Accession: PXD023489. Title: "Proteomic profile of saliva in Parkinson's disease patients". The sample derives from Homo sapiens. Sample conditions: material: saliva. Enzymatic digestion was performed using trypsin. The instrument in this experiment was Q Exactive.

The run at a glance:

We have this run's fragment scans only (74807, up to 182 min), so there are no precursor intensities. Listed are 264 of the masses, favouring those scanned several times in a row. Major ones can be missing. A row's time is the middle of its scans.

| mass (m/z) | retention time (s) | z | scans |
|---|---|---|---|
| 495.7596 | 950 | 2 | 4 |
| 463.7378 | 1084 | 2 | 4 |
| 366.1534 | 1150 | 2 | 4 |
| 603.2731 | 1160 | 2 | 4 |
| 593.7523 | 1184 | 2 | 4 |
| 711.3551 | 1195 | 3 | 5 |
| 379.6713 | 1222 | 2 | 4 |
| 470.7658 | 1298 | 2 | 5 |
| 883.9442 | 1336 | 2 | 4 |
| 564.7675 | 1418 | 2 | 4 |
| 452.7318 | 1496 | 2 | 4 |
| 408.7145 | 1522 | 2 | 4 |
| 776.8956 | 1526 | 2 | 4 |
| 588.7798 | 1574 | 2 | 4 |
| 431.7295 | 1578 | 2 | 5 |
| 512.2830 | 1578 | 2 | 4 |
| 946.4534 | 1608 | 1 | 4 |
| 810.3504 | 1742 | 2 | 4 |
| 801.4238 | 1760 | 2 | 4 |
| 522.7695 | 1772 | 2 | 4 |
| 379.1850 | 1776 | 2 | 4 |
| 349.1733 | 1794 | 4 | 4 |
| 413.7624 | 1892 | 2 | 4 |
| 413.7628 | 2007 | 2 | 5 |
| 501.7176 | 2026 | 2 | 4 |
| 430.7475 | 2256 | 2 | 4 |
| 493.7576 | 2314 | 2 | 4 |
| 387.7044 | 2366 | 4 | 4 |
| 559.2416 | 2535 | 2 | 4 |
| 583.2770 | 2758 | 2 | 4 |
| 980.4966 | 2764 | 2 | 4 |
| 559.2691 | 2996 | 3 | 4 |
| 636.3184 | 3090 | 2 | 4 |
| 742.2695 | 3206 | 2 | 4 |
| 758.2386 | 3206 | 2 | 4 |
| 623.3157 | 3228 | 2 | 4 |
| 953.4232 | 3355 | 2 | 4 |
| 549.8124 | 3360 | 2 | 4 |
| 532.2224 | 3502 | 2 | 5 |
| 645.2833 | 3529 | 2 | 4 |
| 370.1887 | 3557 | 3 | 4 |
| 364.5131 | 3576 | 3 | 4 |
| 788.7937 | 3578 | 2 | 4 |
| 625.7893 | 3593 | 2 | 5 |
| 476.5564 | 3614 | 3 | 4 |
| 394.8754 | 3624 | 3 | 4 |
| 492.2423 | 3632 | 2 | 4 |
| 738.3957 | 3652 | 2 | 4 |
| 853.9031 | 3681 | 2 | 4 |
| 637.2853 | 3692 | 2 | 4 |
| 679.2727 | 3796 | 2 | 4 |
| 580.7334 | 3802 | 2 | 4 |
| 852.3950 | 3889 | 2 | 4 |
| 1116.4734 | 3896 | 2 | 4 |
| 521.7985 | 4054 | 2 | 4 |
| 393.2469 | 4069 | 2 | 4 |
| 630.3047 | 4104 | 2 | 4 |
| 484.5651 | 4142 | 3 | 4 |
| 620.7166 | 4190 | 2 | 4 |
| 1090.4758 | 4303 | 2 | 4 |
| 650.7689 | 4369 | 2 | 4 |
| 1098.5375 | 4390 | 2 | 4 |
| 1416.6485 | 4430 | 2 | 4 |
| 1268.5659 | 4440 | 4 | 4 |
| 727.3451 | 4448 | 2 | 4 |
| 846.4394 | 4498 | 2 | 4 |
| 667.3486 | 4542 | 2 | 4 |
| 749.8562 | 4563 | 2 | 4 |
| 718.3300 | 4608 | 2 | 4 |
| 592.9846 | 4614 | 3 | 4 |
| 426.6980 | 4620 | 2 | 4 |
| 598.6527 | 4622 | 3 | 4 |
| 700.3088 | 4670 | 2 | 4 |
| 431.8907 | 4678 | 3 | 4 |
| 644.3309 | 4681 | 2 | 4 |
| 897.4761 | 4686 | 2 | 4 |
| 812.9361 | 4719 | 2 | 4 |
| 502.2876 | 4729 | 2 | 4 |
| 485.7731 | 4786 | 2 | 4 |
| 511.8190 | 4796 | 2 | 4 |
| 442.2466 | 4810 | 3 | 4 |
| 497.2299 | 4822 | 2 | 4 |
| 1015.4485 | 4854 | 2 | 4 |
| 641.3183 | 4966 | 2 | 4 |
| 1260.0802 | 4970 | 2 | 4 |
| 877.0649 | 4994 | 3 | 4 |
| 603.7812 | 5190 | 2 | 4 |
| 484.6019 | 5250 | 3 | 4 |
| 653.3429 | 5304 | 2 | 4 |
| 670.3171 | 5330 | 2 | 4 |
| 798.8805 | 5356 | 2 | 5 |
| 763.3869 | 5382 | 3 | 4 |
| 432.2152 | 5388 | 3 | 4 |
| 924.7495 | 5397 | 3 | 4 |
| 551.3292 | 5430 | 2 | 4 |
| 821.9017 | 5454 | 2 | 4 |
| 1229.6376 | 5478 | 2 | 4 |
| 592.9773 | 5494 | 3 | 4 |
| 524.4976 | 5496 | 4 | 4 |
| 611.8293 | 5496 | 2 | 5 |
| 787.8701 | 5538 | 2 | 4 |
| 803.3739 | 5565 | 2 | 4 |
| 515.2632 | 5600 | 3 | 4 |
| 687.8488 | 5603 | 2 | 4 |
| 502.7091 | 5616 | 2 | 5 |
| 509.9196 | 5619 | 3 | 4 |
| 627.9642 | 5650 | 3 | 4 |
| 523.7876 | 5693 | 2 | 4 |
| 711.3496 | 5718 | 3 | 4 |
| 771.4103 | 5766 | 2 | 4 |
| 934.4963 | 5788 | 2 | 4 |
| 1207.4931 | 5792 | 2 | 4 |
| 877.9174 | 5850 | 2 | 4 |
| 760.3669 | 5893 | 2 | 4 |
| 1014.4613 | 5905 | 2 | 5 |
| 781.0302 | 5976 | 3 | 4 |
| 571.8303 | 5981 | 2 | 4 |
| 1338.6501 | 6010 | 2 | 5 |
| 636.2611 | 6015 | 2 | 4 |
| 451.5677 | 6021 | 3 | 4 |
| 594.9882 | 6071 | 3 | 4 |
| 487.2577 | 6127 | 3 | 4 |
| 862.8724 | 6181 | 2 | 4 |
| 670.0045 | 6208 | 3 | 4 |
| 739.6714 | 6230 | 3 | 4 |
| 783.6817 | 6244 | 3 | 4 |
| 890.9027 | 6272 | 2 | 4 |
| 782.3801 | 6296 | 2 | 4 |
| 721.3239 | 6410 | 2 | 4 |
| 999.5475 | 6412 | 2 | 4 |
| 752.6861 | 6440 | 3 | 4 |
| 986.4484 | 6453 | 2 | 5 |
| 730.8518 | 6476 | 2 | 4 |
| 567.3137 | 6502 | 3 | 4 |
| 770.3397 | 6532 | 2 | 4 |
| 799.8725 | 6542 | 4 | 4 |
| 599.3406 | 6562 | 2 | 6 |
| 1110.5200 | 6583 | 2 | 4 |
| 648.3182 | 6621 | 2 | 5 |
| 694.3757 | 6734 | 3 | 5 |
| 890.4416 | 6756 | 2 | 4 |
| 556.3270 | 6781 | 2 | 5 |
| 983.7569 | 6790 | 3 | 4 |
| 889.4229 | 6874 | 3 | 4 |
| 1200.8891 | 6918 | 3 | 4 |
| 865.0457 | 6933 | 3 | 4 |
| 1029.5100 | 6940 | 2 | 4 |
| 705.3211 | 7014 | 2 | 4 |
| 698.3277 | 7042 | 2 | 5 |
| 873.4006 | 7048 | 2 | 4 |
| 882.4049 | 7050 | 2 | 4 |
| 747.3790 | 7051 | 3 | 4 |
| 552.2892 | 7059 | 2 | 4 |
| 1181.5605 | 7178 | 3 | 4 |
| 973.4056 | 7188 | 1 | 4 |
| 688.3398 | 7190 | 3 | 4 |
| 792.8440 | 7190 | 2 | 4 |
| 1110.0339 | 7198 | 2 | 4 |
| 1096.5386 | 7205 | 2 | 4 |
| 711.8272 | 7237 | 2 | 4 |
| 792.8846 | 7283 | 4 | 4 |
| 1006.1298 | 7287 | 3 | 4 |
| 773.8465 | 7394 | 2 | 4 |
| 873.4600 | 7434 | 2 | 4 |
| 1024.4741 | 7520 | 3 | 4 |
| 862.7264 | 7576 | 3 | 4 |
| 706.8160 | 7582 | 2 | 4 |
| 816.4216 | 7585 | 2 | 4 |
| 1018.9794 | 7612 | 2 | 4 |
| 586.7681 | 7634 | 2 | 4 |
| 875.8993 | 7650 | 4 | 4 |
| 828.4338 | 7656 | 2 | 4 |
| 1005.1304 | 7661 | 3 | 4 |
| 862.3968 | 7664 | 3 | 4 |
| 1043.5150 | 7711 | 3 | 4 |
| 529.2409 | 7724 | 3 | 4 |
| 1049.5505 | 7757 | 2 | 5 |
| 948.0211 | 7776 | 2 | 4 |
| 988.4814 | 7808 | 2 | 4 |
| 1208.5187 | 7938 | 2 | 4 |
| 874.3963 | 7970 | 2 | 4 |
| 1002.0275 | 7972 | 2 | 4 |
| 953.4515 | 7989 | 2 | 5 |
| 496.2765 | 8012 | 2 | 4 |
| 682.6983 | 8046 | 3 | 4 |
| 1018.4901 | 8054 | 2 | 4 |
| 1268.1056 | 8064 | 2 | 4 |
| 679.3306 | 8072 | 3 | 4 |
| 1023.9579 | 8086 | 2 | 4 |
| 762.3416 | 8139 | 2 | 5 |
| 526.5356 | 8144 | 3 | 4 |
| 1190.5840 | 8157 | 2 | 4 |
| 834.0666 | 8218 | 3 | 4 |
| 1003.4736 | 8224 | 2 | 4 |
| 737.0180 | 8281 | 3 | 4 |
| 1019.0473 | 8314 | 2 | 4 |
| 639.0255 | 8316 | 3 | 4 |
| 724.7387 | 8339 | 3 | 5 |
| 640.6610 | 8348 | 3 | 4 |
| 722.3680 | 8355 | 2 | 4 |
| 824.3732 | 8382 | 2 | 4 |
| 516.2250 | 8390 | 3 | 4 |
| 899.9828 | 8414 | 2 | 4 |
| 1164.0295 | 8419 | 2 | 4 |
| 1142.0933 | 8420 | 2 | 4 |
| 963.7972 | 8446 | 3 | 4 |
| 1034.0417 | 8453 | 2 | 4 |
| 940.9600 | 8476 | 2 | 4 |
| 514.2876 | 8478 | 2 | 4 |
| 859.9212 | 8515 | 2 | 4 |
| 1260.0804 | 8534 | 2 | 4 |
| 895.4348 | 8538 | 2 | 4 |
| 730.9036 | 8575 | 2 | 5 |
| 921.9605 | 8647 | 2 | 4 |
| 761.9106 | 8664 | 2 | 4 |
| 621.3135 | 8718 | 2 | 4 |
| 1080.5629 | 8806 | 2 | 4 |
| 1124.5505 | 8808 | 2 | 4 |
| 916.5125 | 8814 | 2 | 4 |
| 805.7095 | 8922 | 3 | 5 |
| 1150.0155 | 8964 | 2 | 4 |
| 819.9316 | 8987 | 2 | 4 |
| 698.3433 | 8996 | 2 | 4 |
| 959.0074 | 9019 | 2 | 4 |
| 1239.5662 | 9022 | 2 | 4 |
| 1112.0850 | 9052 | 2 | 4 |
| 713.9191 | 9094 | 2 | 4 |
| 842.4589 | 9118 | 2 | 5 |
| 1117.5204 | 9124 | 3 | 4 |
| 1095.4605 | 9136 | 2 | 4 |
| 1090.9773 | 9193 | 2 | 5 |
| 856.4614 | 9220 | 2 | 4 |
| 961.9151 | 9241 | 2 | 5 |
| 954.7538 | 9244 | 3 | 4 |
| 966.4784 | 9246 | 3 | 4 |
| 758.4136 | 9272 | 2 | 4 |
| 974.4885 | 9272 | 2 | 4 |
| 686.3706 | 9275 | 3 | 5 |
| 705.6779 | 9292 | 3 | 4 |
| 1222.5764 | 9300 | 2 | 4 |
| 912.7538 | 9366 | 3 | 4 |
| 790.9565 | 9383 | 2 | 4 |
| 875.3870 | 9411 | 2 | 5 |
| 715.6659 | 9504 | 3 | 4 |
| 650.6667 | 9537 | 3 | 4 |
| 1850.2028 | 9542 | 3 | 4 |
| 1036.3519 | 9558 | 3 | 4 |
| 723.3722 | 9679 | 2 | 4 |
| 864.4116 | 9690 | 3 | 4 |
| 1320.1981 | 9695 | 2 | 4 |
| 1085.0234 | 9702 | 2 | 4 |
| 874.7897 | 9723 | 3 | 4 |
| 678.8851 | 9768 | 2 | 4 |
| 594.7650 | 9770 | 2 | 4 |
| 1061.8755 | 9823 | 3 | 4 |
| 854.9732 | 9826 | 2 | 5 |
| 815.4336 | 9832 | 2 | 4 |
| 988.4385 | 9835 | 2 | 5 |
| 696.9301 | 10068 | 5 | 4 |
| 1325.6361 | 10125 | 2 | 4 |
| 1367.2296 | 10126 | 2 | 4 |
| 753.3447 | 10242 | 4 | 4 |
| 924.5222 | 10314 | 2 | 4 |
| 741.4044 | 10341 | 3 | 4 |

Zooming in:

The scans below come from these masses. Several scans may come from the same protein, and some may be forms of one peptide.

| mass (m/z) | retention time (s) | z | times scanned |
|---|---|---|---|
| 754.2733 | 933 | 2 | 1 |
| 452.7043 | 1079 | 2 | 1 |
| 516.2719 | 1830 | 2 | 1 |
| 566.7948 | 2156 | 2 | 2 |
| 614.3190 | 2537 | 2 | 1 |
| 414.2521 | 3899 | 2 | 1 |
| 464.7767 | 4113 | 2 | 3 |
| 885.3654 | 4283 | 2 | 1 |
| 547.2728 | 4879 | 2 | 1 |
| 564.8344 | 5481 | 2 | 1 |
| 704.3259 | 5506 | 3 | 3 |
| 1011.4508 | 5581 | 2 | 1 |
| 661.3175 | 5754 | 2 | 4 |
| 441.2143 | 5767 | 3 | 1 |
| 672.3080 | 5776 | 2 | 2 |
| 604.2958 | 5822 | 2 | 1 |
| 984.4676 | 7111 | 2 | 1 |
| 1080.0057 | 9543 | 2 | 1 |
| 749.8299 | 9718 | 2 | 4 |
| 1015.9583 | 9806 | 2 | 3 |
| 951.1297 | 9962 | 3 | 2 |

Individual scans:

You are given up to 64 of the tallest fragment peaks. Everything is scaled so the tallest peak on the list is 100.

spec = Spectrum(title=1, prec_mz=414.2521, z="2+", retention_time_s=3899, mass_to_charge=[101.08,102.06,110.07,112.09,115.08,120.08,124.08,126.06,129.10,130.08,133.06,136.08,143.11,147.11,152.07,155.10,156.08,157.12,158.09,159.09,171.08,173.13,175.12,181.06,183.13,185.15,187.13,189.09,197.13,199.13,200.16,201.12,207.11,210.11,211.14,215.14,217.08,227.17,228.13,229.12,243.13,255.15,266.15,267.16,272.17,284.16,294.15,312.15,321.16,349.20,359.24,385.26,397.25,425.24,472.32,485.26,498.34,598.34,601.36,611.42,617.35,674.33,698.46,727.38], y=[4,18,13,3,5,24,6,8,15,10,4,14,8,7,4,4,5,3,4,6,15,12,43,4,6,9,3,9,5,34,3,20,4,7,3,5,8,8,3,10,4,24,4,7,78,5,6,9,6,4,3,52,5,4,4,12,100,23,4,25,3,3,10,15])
Fragment annotation: y(1)+ +R at 175.12 | y(2)+ +P at 272.17 | y(3)+ +I at 385.26 | y(4)+ +L at 498.34 | y(5)+ +I at 611.42 | y(6)+ +S at 698.46 | b(2)+ +ES at 217.08 | y(1)-NH3+ at 158.09 | y(2)-NH3+ at 255.15 | b(3)-H2O+ at 312.15 | b(4)-H2O+ at 425.24 | a(1)+ at 102.06 | a(2)+ at 189.09 | int. SI-CO at 173.13 | int. SI at 201.12 | int. IP at 211.14 | R-NH3 immonium at 112.09
First choice: ESILIPR (confident, 99%)

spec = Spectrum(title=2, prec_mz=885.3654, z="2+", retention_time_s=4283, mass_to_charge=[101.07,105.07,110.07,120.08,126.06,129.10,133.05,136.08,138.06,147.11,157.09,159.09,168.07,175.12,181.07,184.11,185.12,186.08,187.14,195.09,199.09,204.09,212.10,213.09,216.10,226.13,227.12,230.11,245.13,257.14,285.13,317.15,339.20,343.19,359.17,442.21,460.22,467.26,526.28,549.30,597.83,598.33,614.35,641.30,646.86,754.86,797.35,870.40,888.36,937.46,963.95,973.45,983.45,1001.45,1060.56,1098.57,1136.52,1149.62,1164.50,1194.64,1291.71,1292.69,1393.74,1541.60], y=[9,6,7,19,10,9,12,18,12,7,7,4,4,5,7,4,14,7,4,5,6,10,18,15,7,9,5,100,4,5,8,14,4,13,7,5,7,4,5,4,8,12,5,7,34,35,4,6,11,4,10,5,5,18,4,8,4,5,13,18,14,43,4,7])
Fragment annotation: y(2)+ +PN at 230.11 | y(3)+ +S at 317.15 | b(2)+ +HF at 285.13 | b(4)+ +IQ at 526.28 | b(5)+ +D at 641.30 | b(7)+ +SC[Carbamidomethyl] at 888.36 | b(8)+ +L at 1001.45 | b(9)+ +Y at 1164.50 | y(2)-H2O+ at 212.10 | b(8)-H2O+ at 983.45 | a(2)+ at 257.14 | a(8)+ at 973.45 | a(9)+ at 1136.52 | Q immonium at 101.07 | H immonium at 110.07 | F immonium at 120.08 | Y immonium at 136.08
First choice: HFIQDSC[Carbamidomethyl]LYEC[Carbamidomethyl]SPN (confident, 99%)

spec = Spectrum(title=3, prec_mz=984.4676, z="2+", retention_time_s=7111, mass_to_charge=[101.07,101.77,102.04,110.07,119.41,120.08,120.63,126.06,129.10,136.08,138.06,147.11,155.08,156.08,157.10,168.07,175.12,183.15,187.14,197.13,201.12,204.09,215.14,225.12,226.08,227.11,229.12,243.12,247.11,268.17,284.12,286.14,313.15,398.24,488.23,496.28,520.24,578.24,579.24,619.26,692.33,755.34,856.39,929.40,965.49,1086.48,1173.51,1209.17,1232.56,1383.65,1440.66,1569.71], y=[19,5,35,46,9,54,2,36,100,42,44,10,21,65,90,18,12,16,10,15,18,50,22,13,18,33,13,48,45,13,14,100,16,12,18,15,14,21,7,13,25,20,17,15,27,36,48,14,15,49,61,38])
Fragment annotation: y(1)+ +H at 156.08 | y(2)+ +A at 227.11 | y(6)+ at 755.34 | y(7)+ +T at 856.39 | y(9)+ +TE at 1086.48 | y(10)+ +S at 1173.51 | y(12)+ +PL at 1383.65 | y(12)++ at 692.33 | y(13)+ +G at 1440.66 | y(14)+ +E at 1569.71 | b(2)+ +GV at 157.10 | b(3)+ +E at 286.14 | b(10)-H2O+ at 965.49 | a(2)+ at 129.10 | int. GP at 155.08 | int. LS at 201.12 | int. VE at 229.12 | int. EGP at 284.12 | H immonium at 110.07
First choice: GVEIEGPLSTETNWDIAH (confident, 99%)

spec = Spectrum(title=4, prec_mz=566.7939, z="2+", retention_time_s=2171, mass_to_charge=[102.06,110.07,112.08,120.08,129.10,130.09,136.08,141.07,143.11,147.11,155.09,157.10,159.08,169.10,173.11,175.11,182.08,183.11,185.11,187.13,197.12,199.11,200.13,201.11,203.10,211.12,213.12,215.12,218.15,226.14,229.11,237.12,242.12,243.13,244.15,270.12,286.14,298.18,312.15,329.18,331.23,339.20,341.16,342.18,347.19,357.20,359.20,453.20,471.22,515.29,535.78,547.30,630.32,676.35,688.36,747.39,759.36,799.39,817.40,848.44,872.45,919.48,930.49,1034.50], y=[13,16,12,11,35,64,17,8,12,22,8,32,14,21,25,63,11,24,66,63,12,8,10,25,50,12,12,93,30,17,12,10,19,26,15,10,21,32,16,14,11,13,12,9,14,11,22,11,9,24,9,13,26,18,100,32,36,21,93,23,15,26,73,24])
Fragment annotation: y(2)+ +AK at 218.15 | y(3)+ +E at 347.19 | y(7)+ at 688.36 | y(8)+ +E at 817.40 | y(9)+ +L at 930.49 | b(2)+ +TT at 203.10 | y(1)-NH3+ at 130.09 | y(3)-H2O+ at 329.18 | y(8)-H2O+ at 799.39 | b(3)-H2O+ at 298.18 | a(2)+ at 175.11 | E immonium at 102.06
First choice: TTLEGGNLEAK (confident, 99%)

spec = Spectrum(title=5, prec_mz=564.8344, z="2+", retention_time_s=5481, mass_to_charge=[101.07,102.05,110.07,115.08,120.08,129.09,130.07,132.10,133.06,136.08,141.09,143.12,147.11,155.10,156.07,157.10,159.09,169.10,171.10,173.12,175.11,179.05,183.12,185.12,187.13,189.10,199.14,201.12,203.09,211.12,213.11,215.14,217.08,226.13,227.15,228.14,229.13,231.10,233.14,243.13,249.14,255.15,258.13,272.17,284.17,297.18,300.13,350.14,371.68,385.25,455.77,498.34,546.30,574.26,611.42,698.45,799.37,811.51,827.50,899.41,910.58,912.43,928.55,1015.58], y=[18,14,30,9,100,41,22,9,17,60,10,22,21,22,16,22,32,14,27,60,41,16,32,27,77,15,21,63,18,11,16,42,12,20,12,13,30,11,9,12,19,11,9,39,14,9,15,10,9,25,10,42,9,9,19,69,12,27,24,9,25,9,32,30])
Against scan 1, this peptide measures about 301.16 Da heavier. Shared peaks include scan 1's y(2)+, y(3)+, y(4)+, y(5)+ and y(6)+.
Fragment annotation: y(2)+ +PR at 272.17 | y(3)+ +I at 385.25 | y(4)+ +L at 498.34 | y(5)+ +I at 611.42 | y(6)+ +S at 698.45 | y(7)+ +E at 827.50 | y(8)+ +T at 928.55 | y(9)+ +S at 1015.58 | b(2)+ +LS at 201.12 | y(2)-NH3+ at 255.15 | y(8)-H2O++ at 455.77 | b(2)-H2O+ at 183.12 | E immonium at 102.05
First choice: LSTESILIPR (confident, 99%)

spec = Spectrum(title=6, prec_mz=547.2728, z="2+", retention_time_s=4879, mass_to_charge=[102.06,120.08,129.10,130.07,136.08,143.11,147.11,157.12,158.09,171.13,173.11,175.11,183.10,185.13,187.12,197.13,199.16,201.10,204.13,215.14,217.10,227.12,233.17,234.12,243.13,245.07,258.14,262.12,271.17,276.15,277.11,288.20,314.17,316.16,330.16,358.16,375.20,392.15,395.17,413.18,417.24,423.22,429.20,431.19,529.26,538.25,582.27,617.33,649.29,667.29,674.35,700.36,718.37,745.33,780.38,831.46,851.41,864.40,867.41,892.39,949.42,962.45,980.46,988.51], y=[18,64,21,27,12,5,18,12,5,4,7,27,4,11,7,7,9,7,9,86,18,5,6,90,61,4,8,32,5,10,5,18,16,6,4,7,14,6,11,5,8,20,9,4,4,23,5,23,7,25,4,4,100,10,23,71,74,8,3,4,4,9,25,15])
Fragment annotation: y(1)+ +K at 147.11 | y(2)+ +E at 276.15 | y(3)+ +F at 423.22 | y(4)+ +D at 538.25 | y(5)+ +E at 667.29 | y(6)+ +L at 780.38 | y(7)+ +A at 851.41 | y(8)+ +E at 980.46 | b(2)+ +LE at 243.13 | b(3)+ +A at 314.17 | y(2)-H2O+ at 258.14 | y(5)-H2O+ at 649.29 | y(8)-H2O+ at 962.45 | a(2)+ at 215.14 | int. LED at 358.16 | int. EDF at 392.15 | int. ALED at 429.20 | E immonium at 102.06 | F immonium at 120.08
First choice: LEALEDFEK (confident, 99%)

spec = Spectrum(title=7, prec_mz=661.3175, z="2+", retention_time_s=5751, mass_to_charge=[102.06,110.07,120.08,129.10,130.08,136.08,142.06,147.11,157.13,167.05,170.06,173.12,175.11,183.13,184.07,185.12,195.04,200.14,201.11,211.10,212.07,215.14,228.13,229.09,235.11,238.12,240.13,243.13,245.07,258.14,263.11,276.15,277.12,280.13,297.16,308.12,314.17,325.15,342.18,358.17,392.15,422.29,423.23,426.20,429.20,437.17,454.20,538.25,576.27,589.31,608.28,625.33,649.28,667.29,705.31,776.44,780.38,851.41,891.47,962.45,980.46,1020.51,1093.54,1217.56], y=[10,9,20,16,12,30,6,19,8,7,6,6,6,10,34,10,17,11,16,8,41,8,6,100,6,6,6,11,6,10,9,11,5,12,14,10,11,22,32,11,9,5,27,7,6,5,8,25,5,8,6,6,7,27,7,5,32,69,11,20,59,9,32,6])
Against scan 6, this peptide measures about 228.09 Da heavier. Recurring here: that scan's y(2)+, y(3)+, y(4)+, y(5)+, y(6)+, y(7)+ and y(8)+.
Fragment annotation: y(2)+ +EK at 276.15 | y(3)+ +F at 423.23 | y(4)+ +D at 538.25 | y(5)+ +E at 667.29 | y(6)+ +L at 780.38 | y(7)+ +A at 851.41 | y(8)+ +E at 980.46 | y(9)+ +L at 1093.54 | b(2)+ +NN at 229.09 | b(3)+ +L at 342.18 | y(2)-H2O+ at 258.14 | y(5)-H2O+ at 649.28 | y(8)-H2O+ at 962.45 | b(2)-NH3+ at 212.07 | b(3)-NH3+ at 325.15 | b(4)-NH3+ at 454.20 | int. NL-CO at 200.14 | int. NL at 228.13 | int. ED at 245.07 | int. LEA at 314.17 | int. EDF at 392.15 | int. ALED at 429.20 | E immonium at 102.06 | F immonium at 120.08
First choice: NNLEALEDFEK (confident, 99%)

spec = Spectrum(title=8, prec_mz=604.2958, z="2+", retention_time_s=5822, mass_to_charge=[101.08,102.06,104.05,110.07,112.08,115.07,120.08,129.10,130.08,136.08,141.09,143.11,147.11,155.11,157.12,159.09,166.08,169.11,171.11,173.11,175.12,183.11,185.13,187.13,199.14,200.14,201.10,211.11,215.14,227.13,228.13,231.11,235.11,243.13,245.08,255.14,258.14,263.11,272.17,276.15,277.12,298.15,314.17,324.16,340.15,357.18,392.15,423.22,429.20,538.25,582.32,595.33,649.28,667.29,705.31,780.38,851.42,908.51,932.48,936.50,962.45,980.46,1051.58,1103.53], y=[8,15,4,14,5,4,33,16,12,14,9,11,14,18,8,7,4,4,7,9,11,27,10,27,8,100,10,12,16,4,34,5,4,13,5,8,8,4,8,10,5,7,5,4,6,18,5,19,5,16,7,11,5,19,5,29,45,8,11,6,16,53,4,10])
Against scan 7, this peptide measures about 114.04 Da lighter. The peaks in common include scan 7's y(3)+, y(4)+, y(5)+, y(6)+, y(7)+ and y(8)+. Shifted by that mass: scan 7's b(3)+ to 228.13 (b(2)+ here).
Fragment annotation: y(1)+ +K at 147.11 | y(3)+ +FE at 423.22 | y(4)+ +D at 538.25 | y(5)+ +E at 667.29 | y(6)+ +L at 780.38 | y(7)+ +A at 851.42 | y(8)+ +E at 980.46 | b(2)+ +NL at 228.13 | b(3)+ +E at 357.18 | y(2)-H2O+ at 258.14 | y(5)-H2O+ at 649.28 | y(8)-H2O+ at 962.45 | b(3)-NH3+ at 340.15 | a(2)+ at 200.14 | int. AL at 185.13 | int. LE at 243.13 | int. ED at 245.08 | int. FE at 277.12 | int. LEA at 314.17 | int. EDF at 392.15 | int. ALED at 429.20 | E immonium at 102.06 | F immonium at 120.08
First choice: NLEALEDFEK (confident, 99%)

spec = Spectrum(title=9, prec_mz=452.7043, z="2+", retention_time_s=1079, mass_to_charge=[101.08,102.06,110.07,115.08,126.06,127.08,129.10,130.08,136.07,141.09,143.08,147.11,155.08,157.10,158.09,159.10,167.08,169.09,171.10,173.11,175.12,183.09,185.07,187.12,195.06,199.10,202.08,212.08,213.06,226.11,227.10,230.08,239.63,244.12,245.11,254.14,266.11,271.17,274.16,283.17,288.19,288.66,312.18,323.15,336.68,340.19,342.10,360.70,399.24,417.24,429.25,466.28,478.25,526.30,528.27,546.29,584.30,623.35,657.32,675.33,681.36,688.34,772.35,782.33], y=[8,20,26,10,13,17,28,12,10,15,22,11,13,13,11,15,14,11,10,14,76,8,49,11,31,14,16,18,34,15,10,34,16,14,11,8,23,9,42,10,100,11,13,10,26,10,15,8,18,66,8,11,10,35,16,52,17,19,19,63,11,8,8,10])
Fragment annotation: y(1)+ +R at 175.12 | y(3)+ +EI at 417.24 | y(4)+ +E at 546.29 | y(5)+ +E at 675.33 | b(2)+ +DN at 230.08 | y(1)-NH3+ at 158.09 | y(3)-H2O+ at 399.24 | y(4)-H2O+ at 528.27 | y(5)-H2O+ at 657.32 | y(6)-NH3+ at 772.35 | a(2)+ at 202.08 | E immonium at 102.06
First choice: DNEEEIR (probable, 95%)

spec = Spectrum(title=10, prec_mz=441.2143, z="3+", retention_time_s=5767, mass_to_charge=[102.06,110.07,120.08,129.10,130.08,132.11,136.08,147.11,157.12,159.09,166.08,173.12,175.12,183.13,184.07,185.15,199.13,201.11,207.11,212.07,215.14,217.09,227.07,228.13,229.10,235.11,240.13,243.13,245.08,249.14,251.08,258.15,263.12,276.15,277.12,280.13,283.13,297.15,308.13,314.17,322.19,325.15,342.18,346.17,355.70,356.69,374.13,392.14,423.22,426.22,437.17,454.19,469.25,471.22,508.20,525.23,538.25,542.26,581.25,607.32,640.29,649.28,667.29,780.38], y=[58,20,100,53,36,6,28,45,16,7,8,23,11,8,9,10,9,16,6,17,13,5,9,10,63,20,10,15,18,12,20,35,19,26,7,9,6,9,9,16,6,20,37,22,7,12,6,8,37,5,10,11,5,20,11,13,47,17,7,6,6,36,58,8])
Same neutral mass as scan 7, in a different charge state and at about the same time. Recurring here: scan 7's b(2)+, b(3)+, y(2)+, y(3)+, y(4)+, y(5)+ and y(6)+.
Fragment annotation: y(1)+ +K at 147.11 | y(2)+ +E at 276.15 | y(3)+ +F at 423.22 | y(4)+ +D at 538.25 | y(5)+ +E at 667.29 | y(6)+ +L at 780.38 | b(2)+ +NN at 229.10 | b(3)+ +L at 342.18 | b(4)+ +E at 471.22 | b(5)+ +A at 542.26 | y(1)-H2O+ at 129.10 | y(2)-H2O+ at 258.15 | y(5)-H2O+ at 649.28 | b(2)-NH3+ at 212.07 | b(3)-NH3+ at 325.15 | b(4)-NH3+ at 454.19 | b(5)-NH3+ at 525.23 | int. LE-CO at 215.14 | int. ED-H2O at 227.07 | int. LE at 243.13 | int. ED at 245.08 | int. FE at 277.12 | int. LEA at 314.17 | int. EDF-H2O at 374.13 | int. EDF at 392.14 | E immonium at 102.06 | F immonium at 120.08
First choice: NNLEALEDFEK (confident, 99%)

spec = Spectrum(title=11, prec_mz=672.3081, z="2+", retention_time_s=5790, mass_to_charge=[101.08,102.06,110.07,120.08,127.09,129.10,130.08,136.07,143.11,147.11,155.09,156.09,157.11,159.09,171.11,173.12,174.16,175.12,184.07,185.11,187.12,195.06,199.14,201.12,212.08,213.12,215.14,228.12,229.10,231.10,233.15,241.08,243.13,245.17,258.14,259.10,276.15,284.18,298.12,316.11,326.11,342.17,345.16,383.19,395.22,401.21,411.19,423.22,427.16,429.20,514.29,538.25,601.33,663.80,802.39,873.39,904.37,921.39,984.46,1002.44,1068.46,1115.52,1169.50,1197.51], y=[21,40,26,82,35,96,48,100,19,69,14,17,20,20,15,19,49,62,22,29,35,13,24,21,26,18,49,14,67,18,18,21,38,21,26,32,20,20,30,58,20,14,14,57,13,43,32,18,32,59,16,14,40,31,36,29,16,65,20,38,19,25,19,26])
Relative to scan 10, the neutral mass is about 21.98 Da heavier. The peaks in common include scan 10's y(1)+, y(2)+, y(3)+ and y(4)+.
Fragment annotation: y(1)+ +K at 147.11 | y(2)+ +E at 276.15 | y(3)+ +F at 423.22 | y(4)+ +D at 538.25 | y(7)+ +ALE[Cation:Na] at 873.39 | y(8)+ +E at 1002.44 | y(9)+ +L at 1115.52 | b(8)+ at 921.39 | b(9)+ +F at 1068.46 | b(10)+ +E at 1197.51 | y(2)-H2O+ at 258.14 | b(8)-NH3+ at 904.37 | a(10)+ at 1169.50 | precursor-NH3++ at 663.80 | E immonium at 102.06 | F immonium at 120.08
First choice: NNLEALEDFEK with a sodium ion in place of a proton (+21.982 Da); the site is not settled (probable, 90%)

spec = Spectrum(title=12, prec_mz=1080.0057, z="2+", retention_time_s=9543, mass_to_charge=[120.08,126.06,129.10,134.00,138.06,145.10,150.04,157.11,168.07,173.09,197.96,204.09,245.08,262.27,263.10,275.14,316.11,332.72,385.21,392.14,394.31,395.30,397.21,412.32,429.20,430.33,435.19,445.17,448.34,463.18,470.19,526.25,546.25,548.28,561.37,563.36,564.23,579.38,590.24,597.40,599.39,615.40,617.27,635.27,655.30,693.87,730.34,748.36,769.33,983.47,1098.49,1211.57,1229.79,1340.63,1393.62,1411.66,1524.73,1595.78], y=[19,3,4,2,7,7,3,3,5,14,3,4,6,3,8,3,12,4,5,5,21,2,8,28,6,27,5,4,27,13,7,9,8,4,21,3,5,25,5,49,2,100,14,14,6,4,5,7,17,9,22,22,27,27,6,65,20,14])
Fragment annotation: y(3)+ +SYK at 397.21 | y(4)+ +E at 526.25 | y(5)+ +E at 655.30 | y(6)+ +N at 769.33 | y(8)+ +TL at 983.47 | y(9)+ +D at 1098.49 | y(10)+ +L at 1211.57 | y(11)+ +E at 1340.63 | y(12)+ +A at 1411.66 | y(13)+ +I at 1524.73 | y(14)+ +A at 1595.78 | b(2)+ +TA at 173.09 | b(4)+ +FD at 435.19 | b(5)+ +E at 564.23 | b(6)+ +A at 635.27 | b(7)+ +I at 748.36 | y(1)-H2O+ at 129.10 | y(12)-H2O+ at 1393.62 | b(7)-H2O+ at 730.34 | a(2)+ at 145.10 | int. DEA at 316.11 | int. EAIA at 385.21 | int. FDE at 392.14 | int. DEAI at 429.20 | int. AFDE at 463.18 | F immonium at 120.08
First choice: TAFDEAIAELDTLNEESYK (confident, 99%)

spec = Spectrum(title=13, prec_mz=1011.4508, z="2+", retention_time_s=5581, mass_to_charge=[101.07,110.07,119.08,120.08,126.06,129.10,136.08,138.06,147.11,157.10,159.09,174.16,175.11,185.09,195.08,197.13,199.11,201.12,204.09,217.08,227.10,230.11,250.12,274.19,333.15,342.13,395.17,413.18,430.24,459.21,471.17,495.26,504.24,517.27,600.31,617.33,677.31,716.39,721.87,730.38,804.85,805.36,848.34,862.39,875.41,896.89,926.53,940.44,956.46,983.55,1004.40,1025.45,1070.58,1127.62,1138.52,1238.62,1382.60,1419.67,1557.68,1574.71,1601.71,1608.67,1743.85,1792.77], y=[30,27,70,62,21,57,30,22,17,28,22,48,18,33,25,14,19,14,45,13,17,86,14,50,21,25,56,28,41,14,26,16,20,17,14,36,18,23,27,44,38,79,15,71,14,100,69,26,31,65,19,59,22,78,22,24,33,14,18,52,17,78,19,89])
Fragment annotation: y(1)+ +K at 147.11 | y(3)+ +PW at 430.24 | y(4)+ +S at 517.27 | y(5)+ +C[Carbamidomethyl] at 677.31 | y(6)+ +Q at 805.36 | y(7)+ +G at 862.39 | y(8)+ +Y at 1025.45 | y(9)+ +L at 1138.52 | y(11)+ +DE at 1382.60 | y(13)++ +PE at 804.85 | y(15)+ +PS at 1792.77 | y(15)++ at 896.89 | b(2)+ +TQ at 230.11 | y(1)-H2O+ at 129.10 | int. PED at 342.13 | int. PEDE at 471.17 | Q immonium at 101.07 | Y immonium at 136.08 | W immonium at 159.09
First choice: TQPSPEDELYGQC[Carbamidomethyl]SPWK (confident, 99%)

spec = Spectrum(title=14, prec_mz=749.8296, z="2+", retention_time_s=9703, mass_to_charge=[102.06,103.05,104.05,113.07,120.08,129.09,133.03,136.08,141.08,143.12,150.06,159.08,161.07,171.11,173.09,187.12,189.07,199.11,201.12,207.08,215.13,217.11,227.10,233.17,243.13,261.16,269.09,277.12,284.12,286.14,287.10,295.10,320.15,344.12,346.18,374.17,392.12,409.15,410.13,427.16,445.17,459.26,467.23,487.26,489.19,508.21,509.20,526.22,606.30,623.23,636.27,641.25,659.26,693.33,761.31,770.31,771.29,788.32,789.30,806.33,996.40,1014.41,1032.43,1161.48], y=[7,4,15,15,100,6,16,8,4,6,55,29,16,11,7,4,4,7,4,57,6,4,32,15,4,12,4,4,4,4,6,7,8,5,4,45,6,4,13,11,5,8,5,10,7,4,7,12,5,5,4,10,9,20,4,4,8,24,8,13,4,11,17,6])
Fragment annotation: y(1)+ +M at 150.06 | y(2)+ +G at 207.08 | y(4)+ +FL at 467.23 | y(6)+ +PE at 693.33 | b(3)+ +DGN at 287.10 | b(4)+ +G at 344.12 | b(5)+ +T at 445.17 | b(7)+ +VD at 659.26 | b(8)+ +F at 806.33 | b(10)+ +PE at 1032.43 | y(2)-H2O+ at 189.07 | b(3)-H2O+ at 269.09 | b(5)-H2O+ at 427.16 | b(6)-H2O+ at 526.22 | b(7)-H2O+ at 641.25 | b(8)-H2O+ at 788.32 | b(8)-NH3+ at 789.30 | b(10)-H2O+ at 1014.41 | b(11)-H2O+ at 1161.48 | int. LG-CO at 143.12 | int. LG at 171.11 | int. PE-CO at 199.11 | int. TV at 201.12 | int. PE at 227.10 | int. FL-CO at 233.17 | int. FL at 261.16 | int. EF at 277.12 | int. FPE at 374.17 | int. PEFL at 487.26 | E immonium at 102.06 | M immonium at 104.05 | F immonium at 120.08
First choice: DGNGTVDFPEFLGM (confident, 99%)

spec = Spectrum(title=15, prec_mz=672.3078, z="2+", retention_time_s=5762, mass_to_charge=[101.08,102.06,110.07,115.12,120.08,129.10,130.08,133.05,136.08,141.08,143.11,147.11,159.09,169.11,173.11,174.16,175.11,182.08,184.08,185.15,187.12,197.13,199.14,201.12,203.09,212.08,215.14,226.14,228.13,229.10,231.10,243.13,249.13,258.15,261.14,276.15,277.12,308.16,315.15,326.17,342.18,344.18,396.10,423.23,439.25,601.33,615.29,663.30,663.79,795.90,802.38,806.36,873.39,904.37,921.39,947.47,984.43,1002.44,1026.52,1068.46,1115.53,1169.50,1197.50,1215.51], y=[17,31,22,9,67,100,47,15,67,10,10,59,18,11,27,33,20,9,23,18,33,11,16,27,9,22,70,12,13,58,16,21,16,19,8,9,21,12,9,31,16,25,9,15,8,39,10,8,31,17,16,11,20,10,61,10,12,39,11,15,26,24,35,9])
The same precursor as scan 11 and at about the same time. The peaks in common include scan 11's b(8)+, b(9)+, b(10)+, y(2)+, y(3)+, y(7)+, y(8)+ and y(9)+.
Fragment annotation: y(2)+ +EK at 276.15 | y(3)+ +F at 423.23 | y(7)+ at 873.39 | y(8)+ +E at 1002.44 | y(9)+ +L at 1115.53 | y(10)++ +N at 615.29 | b(3)+ +NNL at 342.18 | b(7)+ at 806.36 | b(8)+ +D at 921.39 | b(9)+ +F at 1068.46 | b(10)+ +E at 1197.50 | y(2)-H2O+ at 258.15 | y(8)-H2O+ at 984.43 | b(8)-NH3+ at 904.37 | a(10)+ at 1169.50 | precursor-H2O++ at 663.30 | precursor-NH3++ at 663.79 | E immonium at 102.06 | F immonium at 120.08
First choice: NNLEALEDFEK plus a sodium ion in place of a proton (+21.982 Da), site not determined (probable, 90%)

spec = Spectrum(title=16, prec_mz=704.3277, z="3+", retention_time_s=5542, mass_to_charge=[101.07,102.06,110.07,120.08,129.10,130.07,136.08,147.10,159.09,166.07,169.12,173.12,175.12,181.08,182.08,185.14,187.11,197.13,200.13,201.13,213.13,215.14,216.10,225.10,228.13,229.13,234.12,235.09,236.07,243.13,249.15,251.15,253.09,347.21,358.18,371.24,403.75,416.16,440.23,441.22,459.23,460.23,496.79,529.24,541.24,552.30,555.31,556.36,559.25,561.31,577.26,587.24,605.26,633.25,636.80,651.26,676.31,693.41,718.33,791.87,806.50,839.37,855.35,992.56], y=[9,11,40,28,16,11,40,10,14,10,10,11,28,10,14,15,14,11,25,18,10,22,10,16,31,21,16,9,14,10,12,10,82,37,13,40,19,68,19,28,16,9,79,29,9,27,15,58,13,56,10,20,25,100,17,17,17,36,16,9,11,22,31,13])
Fragment annotation: y(1)+ +R at 175.12 | y(3)+ +PV at 371.24 | y(5)+ +GK at 556.36 | y(6)+ +H at 693.41 | y(6)++ at 347.21 | y(7)+ +L at 806.50 | y(7)++ at 403.75 | y(9)+ +GE at 992.56 | y(9)++ at 496.79 | y(10)++ +E at 561.31 | y(11)++ +C[Trioxidation] at 636.80 | y(12)++ +Y at 718.33 | y(13)++ +F at 791.87 | b(2)+ +DH at 253.09 | b(3)+ +Y at 416.16 | b(4)+ +I at 529.24 | b(5)+ +F at 676.31 | b(6)+ +Y at 839.37 | y(10)-H2O++ at 552.30 | a(2)+ at 225.10 | int. PV at 197.13 | int. LH at 251.15 | E immonium at 102.06 | H immonium at 110.07 | F immonium at 120.08 | Y immonium at 136.08
First choice: DHYIFYC[Trioxidation]EGELHGKPVR (probable, 90%)

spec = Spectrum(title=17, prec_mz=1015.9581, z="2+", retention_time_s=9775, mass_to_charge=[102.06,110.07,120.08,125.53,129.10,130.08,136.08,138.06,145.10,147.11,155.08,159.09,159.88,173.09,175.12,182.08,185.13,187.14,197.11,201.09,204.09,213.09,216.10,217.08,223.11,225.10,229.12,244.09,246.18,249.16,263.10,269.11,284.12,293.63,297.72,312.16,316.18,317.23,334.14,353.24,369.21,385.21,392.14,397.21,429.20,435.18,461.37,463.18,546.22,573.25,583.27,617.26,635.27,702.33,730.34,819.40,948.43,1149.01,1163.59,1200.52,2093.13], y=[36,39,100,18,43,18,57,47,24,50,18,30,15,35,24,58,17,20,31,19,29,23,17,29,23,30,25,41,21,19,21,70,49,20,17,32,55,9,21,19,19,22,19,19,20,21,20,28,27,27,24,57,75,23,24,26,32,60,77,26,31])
Relative to scan 12, the neutral mass is about 128.10 Da lighter. Shared peaks include scan 12's b(2)+, b(4)+ and b(6)+. Shifted by that mass: that scan's y(3)+ to 269.11 (y(2)+ here).
Fragment annotation: y(1)+ +Y at 182.08 | y(2)+ +S at 269.11 | b(2)+ +TA at 173.09 | b(4)+ +FD at 435.18 | b(6)+ +EA at 635.27 | b(9)+ +IAE at 948.43 | b(2)-H2O+ at 155.08 | b(5)-H2O+ at 546.22 | b(6)-H2O+ at 617.26 | b(7)-H2O+ at 730.34 | a(2)+ at 145.10 | int. AFD at 334.14 | int. EAIA at 385.21 | int. FDE at 392.14 | int. DEAI at 429.20 | int. AFDE at 463.18 | E immonium at 102.06 | F immonium at 120.08 | Y immonium at 136.08
First choice: TAFDEAIAELDTLNEESY (probable, 90%)

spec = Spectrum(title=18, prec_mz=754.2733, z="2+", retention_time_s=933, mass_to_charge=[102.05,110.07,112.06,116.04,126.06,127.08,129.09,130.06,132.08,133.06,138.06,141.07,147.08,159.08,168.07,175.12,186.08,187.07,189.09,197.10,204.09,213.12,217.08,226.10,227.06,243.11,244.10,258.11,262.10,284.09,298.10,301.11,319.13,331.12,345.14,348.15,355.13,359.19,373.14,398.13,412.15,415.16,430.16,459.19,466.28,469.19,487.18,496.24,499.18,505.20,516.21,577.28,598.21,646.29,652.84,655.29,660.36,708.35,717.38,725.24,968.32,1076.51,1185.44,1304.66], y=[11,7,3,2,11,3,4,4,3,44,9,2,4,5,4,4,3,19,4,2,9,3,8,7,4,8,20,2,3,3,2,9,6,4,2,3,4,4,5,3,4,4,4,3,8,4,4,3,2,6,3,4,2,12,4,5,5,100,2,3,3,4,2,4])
Fragment annotation: y(1)+ +N at 133.06 | y(2)+ +E at 262.10 | y(3)+ +G at 319.13 | b(2)+ +SE at 217.08 | b(3)+ +N at 331.12 | b(4)+ +Q at 459.19 | b(5)+ +G at 516.21 | y(3)-H2O+ at 301.11 | y(4)-H2O+ at 430.16 | y(5)-H2O+ at 487.18 | b(5)-NH3+ at 499.18 | a(2)+ at 189.09 | int. AGE at 258.11 | int. EGDA at 373.14 | int. NQGD at 415.16 | E immonium at 102.05
First choice: SENQGDEGDAGEGEN (confident, 99%)

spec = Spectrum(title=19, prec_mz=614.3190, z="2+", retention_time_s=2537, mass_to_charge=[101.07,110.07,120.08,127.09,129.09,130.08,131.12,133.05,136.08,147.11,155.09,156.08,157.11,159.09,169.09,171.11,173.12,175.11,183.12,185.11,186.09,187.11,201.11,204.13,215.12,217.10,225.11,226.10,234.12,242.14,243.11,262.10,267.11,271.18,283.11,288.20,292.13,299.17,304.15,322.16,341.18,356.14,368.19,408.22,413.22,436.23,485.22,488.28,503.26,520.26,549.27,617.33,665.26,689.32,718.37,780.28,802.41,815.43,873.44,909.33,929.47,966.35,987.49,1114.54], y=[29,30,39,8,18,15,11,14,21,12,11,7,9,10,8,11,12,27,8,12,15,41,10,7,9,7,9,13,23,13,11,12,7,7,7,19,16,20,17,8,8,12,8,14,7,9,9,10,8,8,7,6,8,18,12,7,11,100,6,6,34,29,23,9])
Fragment annotation: y(2)+ +LR at 288.20 | y(4)+ +AE at 488.28 | y(5)+ +E at 617.33 | y(6)+ +T at 718.37 | y(7)+ +P at 815.43 | y(7)++ at 408.22 | y(8)+ +N at 929.47 | y(10)+ +GQ at 1114.54 | y(9)-H2O++ at 520.26 | y(10)-NH3++ at 549.27 | a(3)+ at 271.18 | Q immonium at 101.07
First choice: LGQNPTEAELR (confident, 99%)

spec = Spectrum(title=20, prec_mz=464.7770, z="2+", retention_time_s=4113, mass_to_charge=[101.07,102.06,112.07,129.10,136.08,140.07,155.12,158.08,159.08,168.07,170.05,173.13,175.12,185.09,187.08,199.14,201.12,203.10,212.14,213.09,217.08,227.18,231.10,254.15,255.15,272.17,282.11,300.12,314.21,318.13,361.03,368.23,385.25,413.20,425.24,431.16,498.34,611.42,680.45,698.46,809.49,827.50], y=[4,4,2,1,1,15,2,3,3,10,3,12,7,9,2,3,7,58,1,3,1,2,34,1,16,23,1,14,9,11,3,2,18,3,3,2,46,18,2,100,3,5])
Relative to scan 1, this peptide measures about 101.05 Da heavier. Shared peaks include scan 1's y(1)+, y(2)+, y(4)+, y(5)+ and y(6)+. Moved by the same mass: that scan's b(2)+ to 318.13 (b(3)+ here).
Fragment annotation: y(1)+ +R at 175.12 | y(2)+ +P at 272.17 | y(4)+ +LI at 498.34 | y(5)+ +I at 611.42 | y(6)+ +S at 698.46 | y(7)+ +E at 827.50 | b(2)+ +TE at 231.10 | b(3)+ +S at 318.13 | y(2)-NH3+ at 255.15 | y(3)-NH3+ at 368.23 | y(6)-H2O+ at 680.45 | y(7)-H2O+ at 809.49 | b(2)-H2O+ at 213.09 | b(3)-H2O+ at 300.12 | b(4)-H2O+ at 413.20 | a(2)+ at 203.10 | int. SI-CO at 173.13 | int. SI at 201.12 | int. ES at 217.08 | int. IL at 227.18 | int. SIL at 314.21 | E immonium at 102.06
First choice: TESILIPR (confident, 99%)

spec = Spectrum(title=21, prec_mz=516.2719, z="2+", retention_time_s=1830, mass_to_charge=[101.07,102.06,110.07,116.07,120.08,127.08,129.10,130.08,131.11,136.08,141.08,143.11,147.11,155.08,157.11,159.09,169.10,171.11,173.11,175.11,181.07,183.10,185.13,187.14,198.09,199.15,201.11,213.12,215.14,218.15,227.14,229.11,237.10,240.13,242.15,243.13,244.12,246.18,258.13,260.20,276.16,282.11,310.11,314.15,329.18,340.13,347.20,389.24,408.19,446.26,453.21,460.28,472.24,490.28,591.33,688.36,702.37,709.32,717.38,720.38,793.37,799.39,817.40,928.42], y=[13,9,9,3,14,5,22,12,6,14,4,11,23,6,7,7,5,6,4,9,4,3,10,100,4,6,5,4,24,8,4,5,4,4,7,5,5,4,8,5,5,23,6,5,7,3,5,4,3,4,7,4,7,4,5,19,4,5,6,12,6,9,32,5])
Compared with scan 4, this peptide measures about 101.04 Da lighter. Recurring here: that scan's y(2)+, y(7)+ and y(8)+.
Fragment annotation: y(2)+ +AK at 218.15 | y(4)+ +LE at 460.28 | y(7)+ +GGN at 688.36 | y(8)+ +E at 817.40 | b(2)+ +TL at 215.14 | y(8)-H2O+ at 799.39 | a(2)+ at 187.14
First choice: TLEGGNLEAK (confident, 99%)

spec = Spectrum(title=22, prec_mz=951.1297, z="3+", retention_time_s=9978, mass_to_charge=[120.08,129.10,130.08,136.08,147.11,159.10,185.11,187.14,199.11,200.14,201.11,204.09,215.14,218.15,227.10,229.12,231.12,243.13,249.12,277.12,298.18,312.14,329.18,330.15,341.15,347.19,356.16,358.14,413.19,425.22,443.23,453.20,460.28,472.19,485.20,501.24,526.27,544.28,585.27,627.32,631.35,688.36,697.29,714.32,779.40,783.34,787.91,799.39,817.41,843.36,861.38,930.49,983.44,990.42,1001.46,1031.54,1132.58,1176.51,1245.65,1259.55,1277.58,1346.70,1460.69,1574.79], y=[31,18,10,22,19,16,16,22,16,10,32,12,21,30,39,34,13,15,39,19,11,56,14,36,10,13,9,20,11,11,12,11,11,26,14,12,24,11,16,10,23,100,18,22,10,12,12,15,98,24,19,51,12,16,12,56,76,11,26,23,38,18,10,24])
Against scan 4, the neutral mass is about 1718.79 Da heavier. Shared peaks include scan 4's y(2)+, y(3)+, y(7)+, y(8)+ and y(9)+.
Fragment annotation: y(1)+ +K at 147.11 | y(2)+ +A at 218.15 | y(3)+ +E at 347.19 | y(4)+ +L at 460.28 | y(6)+ +GN at 631.35 | y(7)+ +G at 688.36 | y(8)+ +E at 817.41 | y(9)+ +L at 930.49 | y(10)+ +T at 1031.54 | y(11)+ +T at 1132.58 | y(13)+ +TL at 1346.70 | y(15)+ +PM at 1574.79 | y(15)++ at 787.91 | b(2)+ +EF at 277.12 | b(7)+ at 861.38 | b(8)+ +E at 990.42 | b(10)+ +SV at 1176.51 | b(11)+ +T at 1277.58 | y(1)-H2O+ at 129.10 | y(1)-NH3+ at 130.08 | y(3)-H2O+ at 329.18 | y(8)-H2O+ at 799.39 | y(15)-NH3++ at 779.40 | b(3)-H2O+ at 356.16 | b(4)-H2O+ at 485.20 | b(7)-H2O+ at 843.36 | b(11)-H2O+ at 1259.55 | a(2)+ at 249.12 | int. TL-CO at 187.14 | int. TL at 215.14 | int. LE at 243.13 | int. VTP at 298.18 | int. TPM-H2O at 312.14 | int. TPM at 330.15 | int. PEM at 358.14 | int. PEMN at 472.19 | int. PMTLT at 544.28 | int. PEMNL at 585.27 | int. PEMNLE at 714.32 | F immonium at 120.08
First choice: EFPEMNLESVTPMTLTTLEGGNLEAK (confident, 99%)

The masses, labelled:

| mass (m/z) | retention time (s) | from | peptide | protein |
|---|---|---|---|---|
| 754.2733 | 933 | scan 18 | SENQGDEGDAGEGEN | YWHAB |
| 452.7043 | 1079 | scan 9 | DNEEEIR | CALML3 |
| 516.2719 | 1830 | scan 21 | TLEGGNLEAK | LCN1 |
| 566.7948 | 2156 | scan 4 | TTLEGGNLEAK | LCN1 |
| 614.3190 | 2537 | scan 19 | LGQNPTEAELR | CALML3 |
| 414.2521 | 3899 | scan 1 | ESILIPR | LCN1 (or a close relative) |
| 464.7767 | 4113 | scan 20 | TESILIPR | LCN1 (or a close relative) |
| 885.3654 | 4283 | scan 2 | HFIQDSC[Carbamidomethyl]LYEC[Carbamidomethyl]SPN | FOLR3 |
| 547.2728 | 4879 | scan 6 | LEALEDFEK | LCN1 (or a close relative) |
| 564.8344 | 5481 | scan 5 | LSTESILIPR | LCN1 (or a close relative) |
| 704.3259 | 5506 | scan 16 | DHYIFYC[Trioxidation]EGELHGKPVR | LCN1 |
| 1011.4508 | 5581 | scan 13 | TQPSPEDELYGQC[Carbamidomethyl]SPWK | FOLR3 |
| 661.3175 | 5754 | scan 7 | NNLEALEDFEK | LCN1 (or a close relative) |
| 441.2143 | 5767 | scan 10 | NNLEALEDFEK | LCN1 (or a close relative) |
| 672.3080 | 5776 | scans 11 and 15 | NNLEALEDFEK with a sodium ion in place of a proton (+21.982 Da); the site is not settled | LCN1 (or a close relative) |
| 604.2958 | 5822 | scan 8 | NLEALEDFEK | LCN1 (or a close relative) |
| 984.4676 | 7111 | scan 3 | GVEIEGPLSTETNWDIAH | PSMB4 |
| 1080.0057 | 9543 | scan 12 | TAFDEAIAELDTLNEESYK | YWHAB |
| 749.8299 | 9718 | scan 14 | DGNGTVDFPEFLGM | CALML3 |
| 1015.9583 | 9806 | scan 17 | TAFDEAIAELDTLNEESY | YWHAB |
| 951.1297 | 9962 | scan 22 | EFPEMNLESVTPMTLTTLEGGNLEAK | LCN1 |

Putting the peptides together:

- Scans 1, 4, 5, 6, 7, 8, 10, 11, 15, 16, 20, 21 and 22: 10 peptides of Lipocalin-1 (LCN1, P31025). These scans cover residues 45-70, 113-129, 140-150 and 157-166 of its 176 residues. 6 of the peptides could also come from a close relative.
- Scans 2 and 13: 2 peptides of Folate receptor gamma (FOLR3, P41439). These scans cover residues 45-61 and 99-112 of its 245 residues.
- Scans 9, 14 and 19: 3 peptides of Calmodulin-like protein 3 (CALML3, P27482). These scans cover residues 40-50, 59-72 and 81-87 of its 149 residues.
- Scans 12, 17 and 18: 3 peptides of 14-3-3 protein beta/alpha (YWHAB, P31946). These scans cover residues 196-214 and 232-246 of its 246 residues.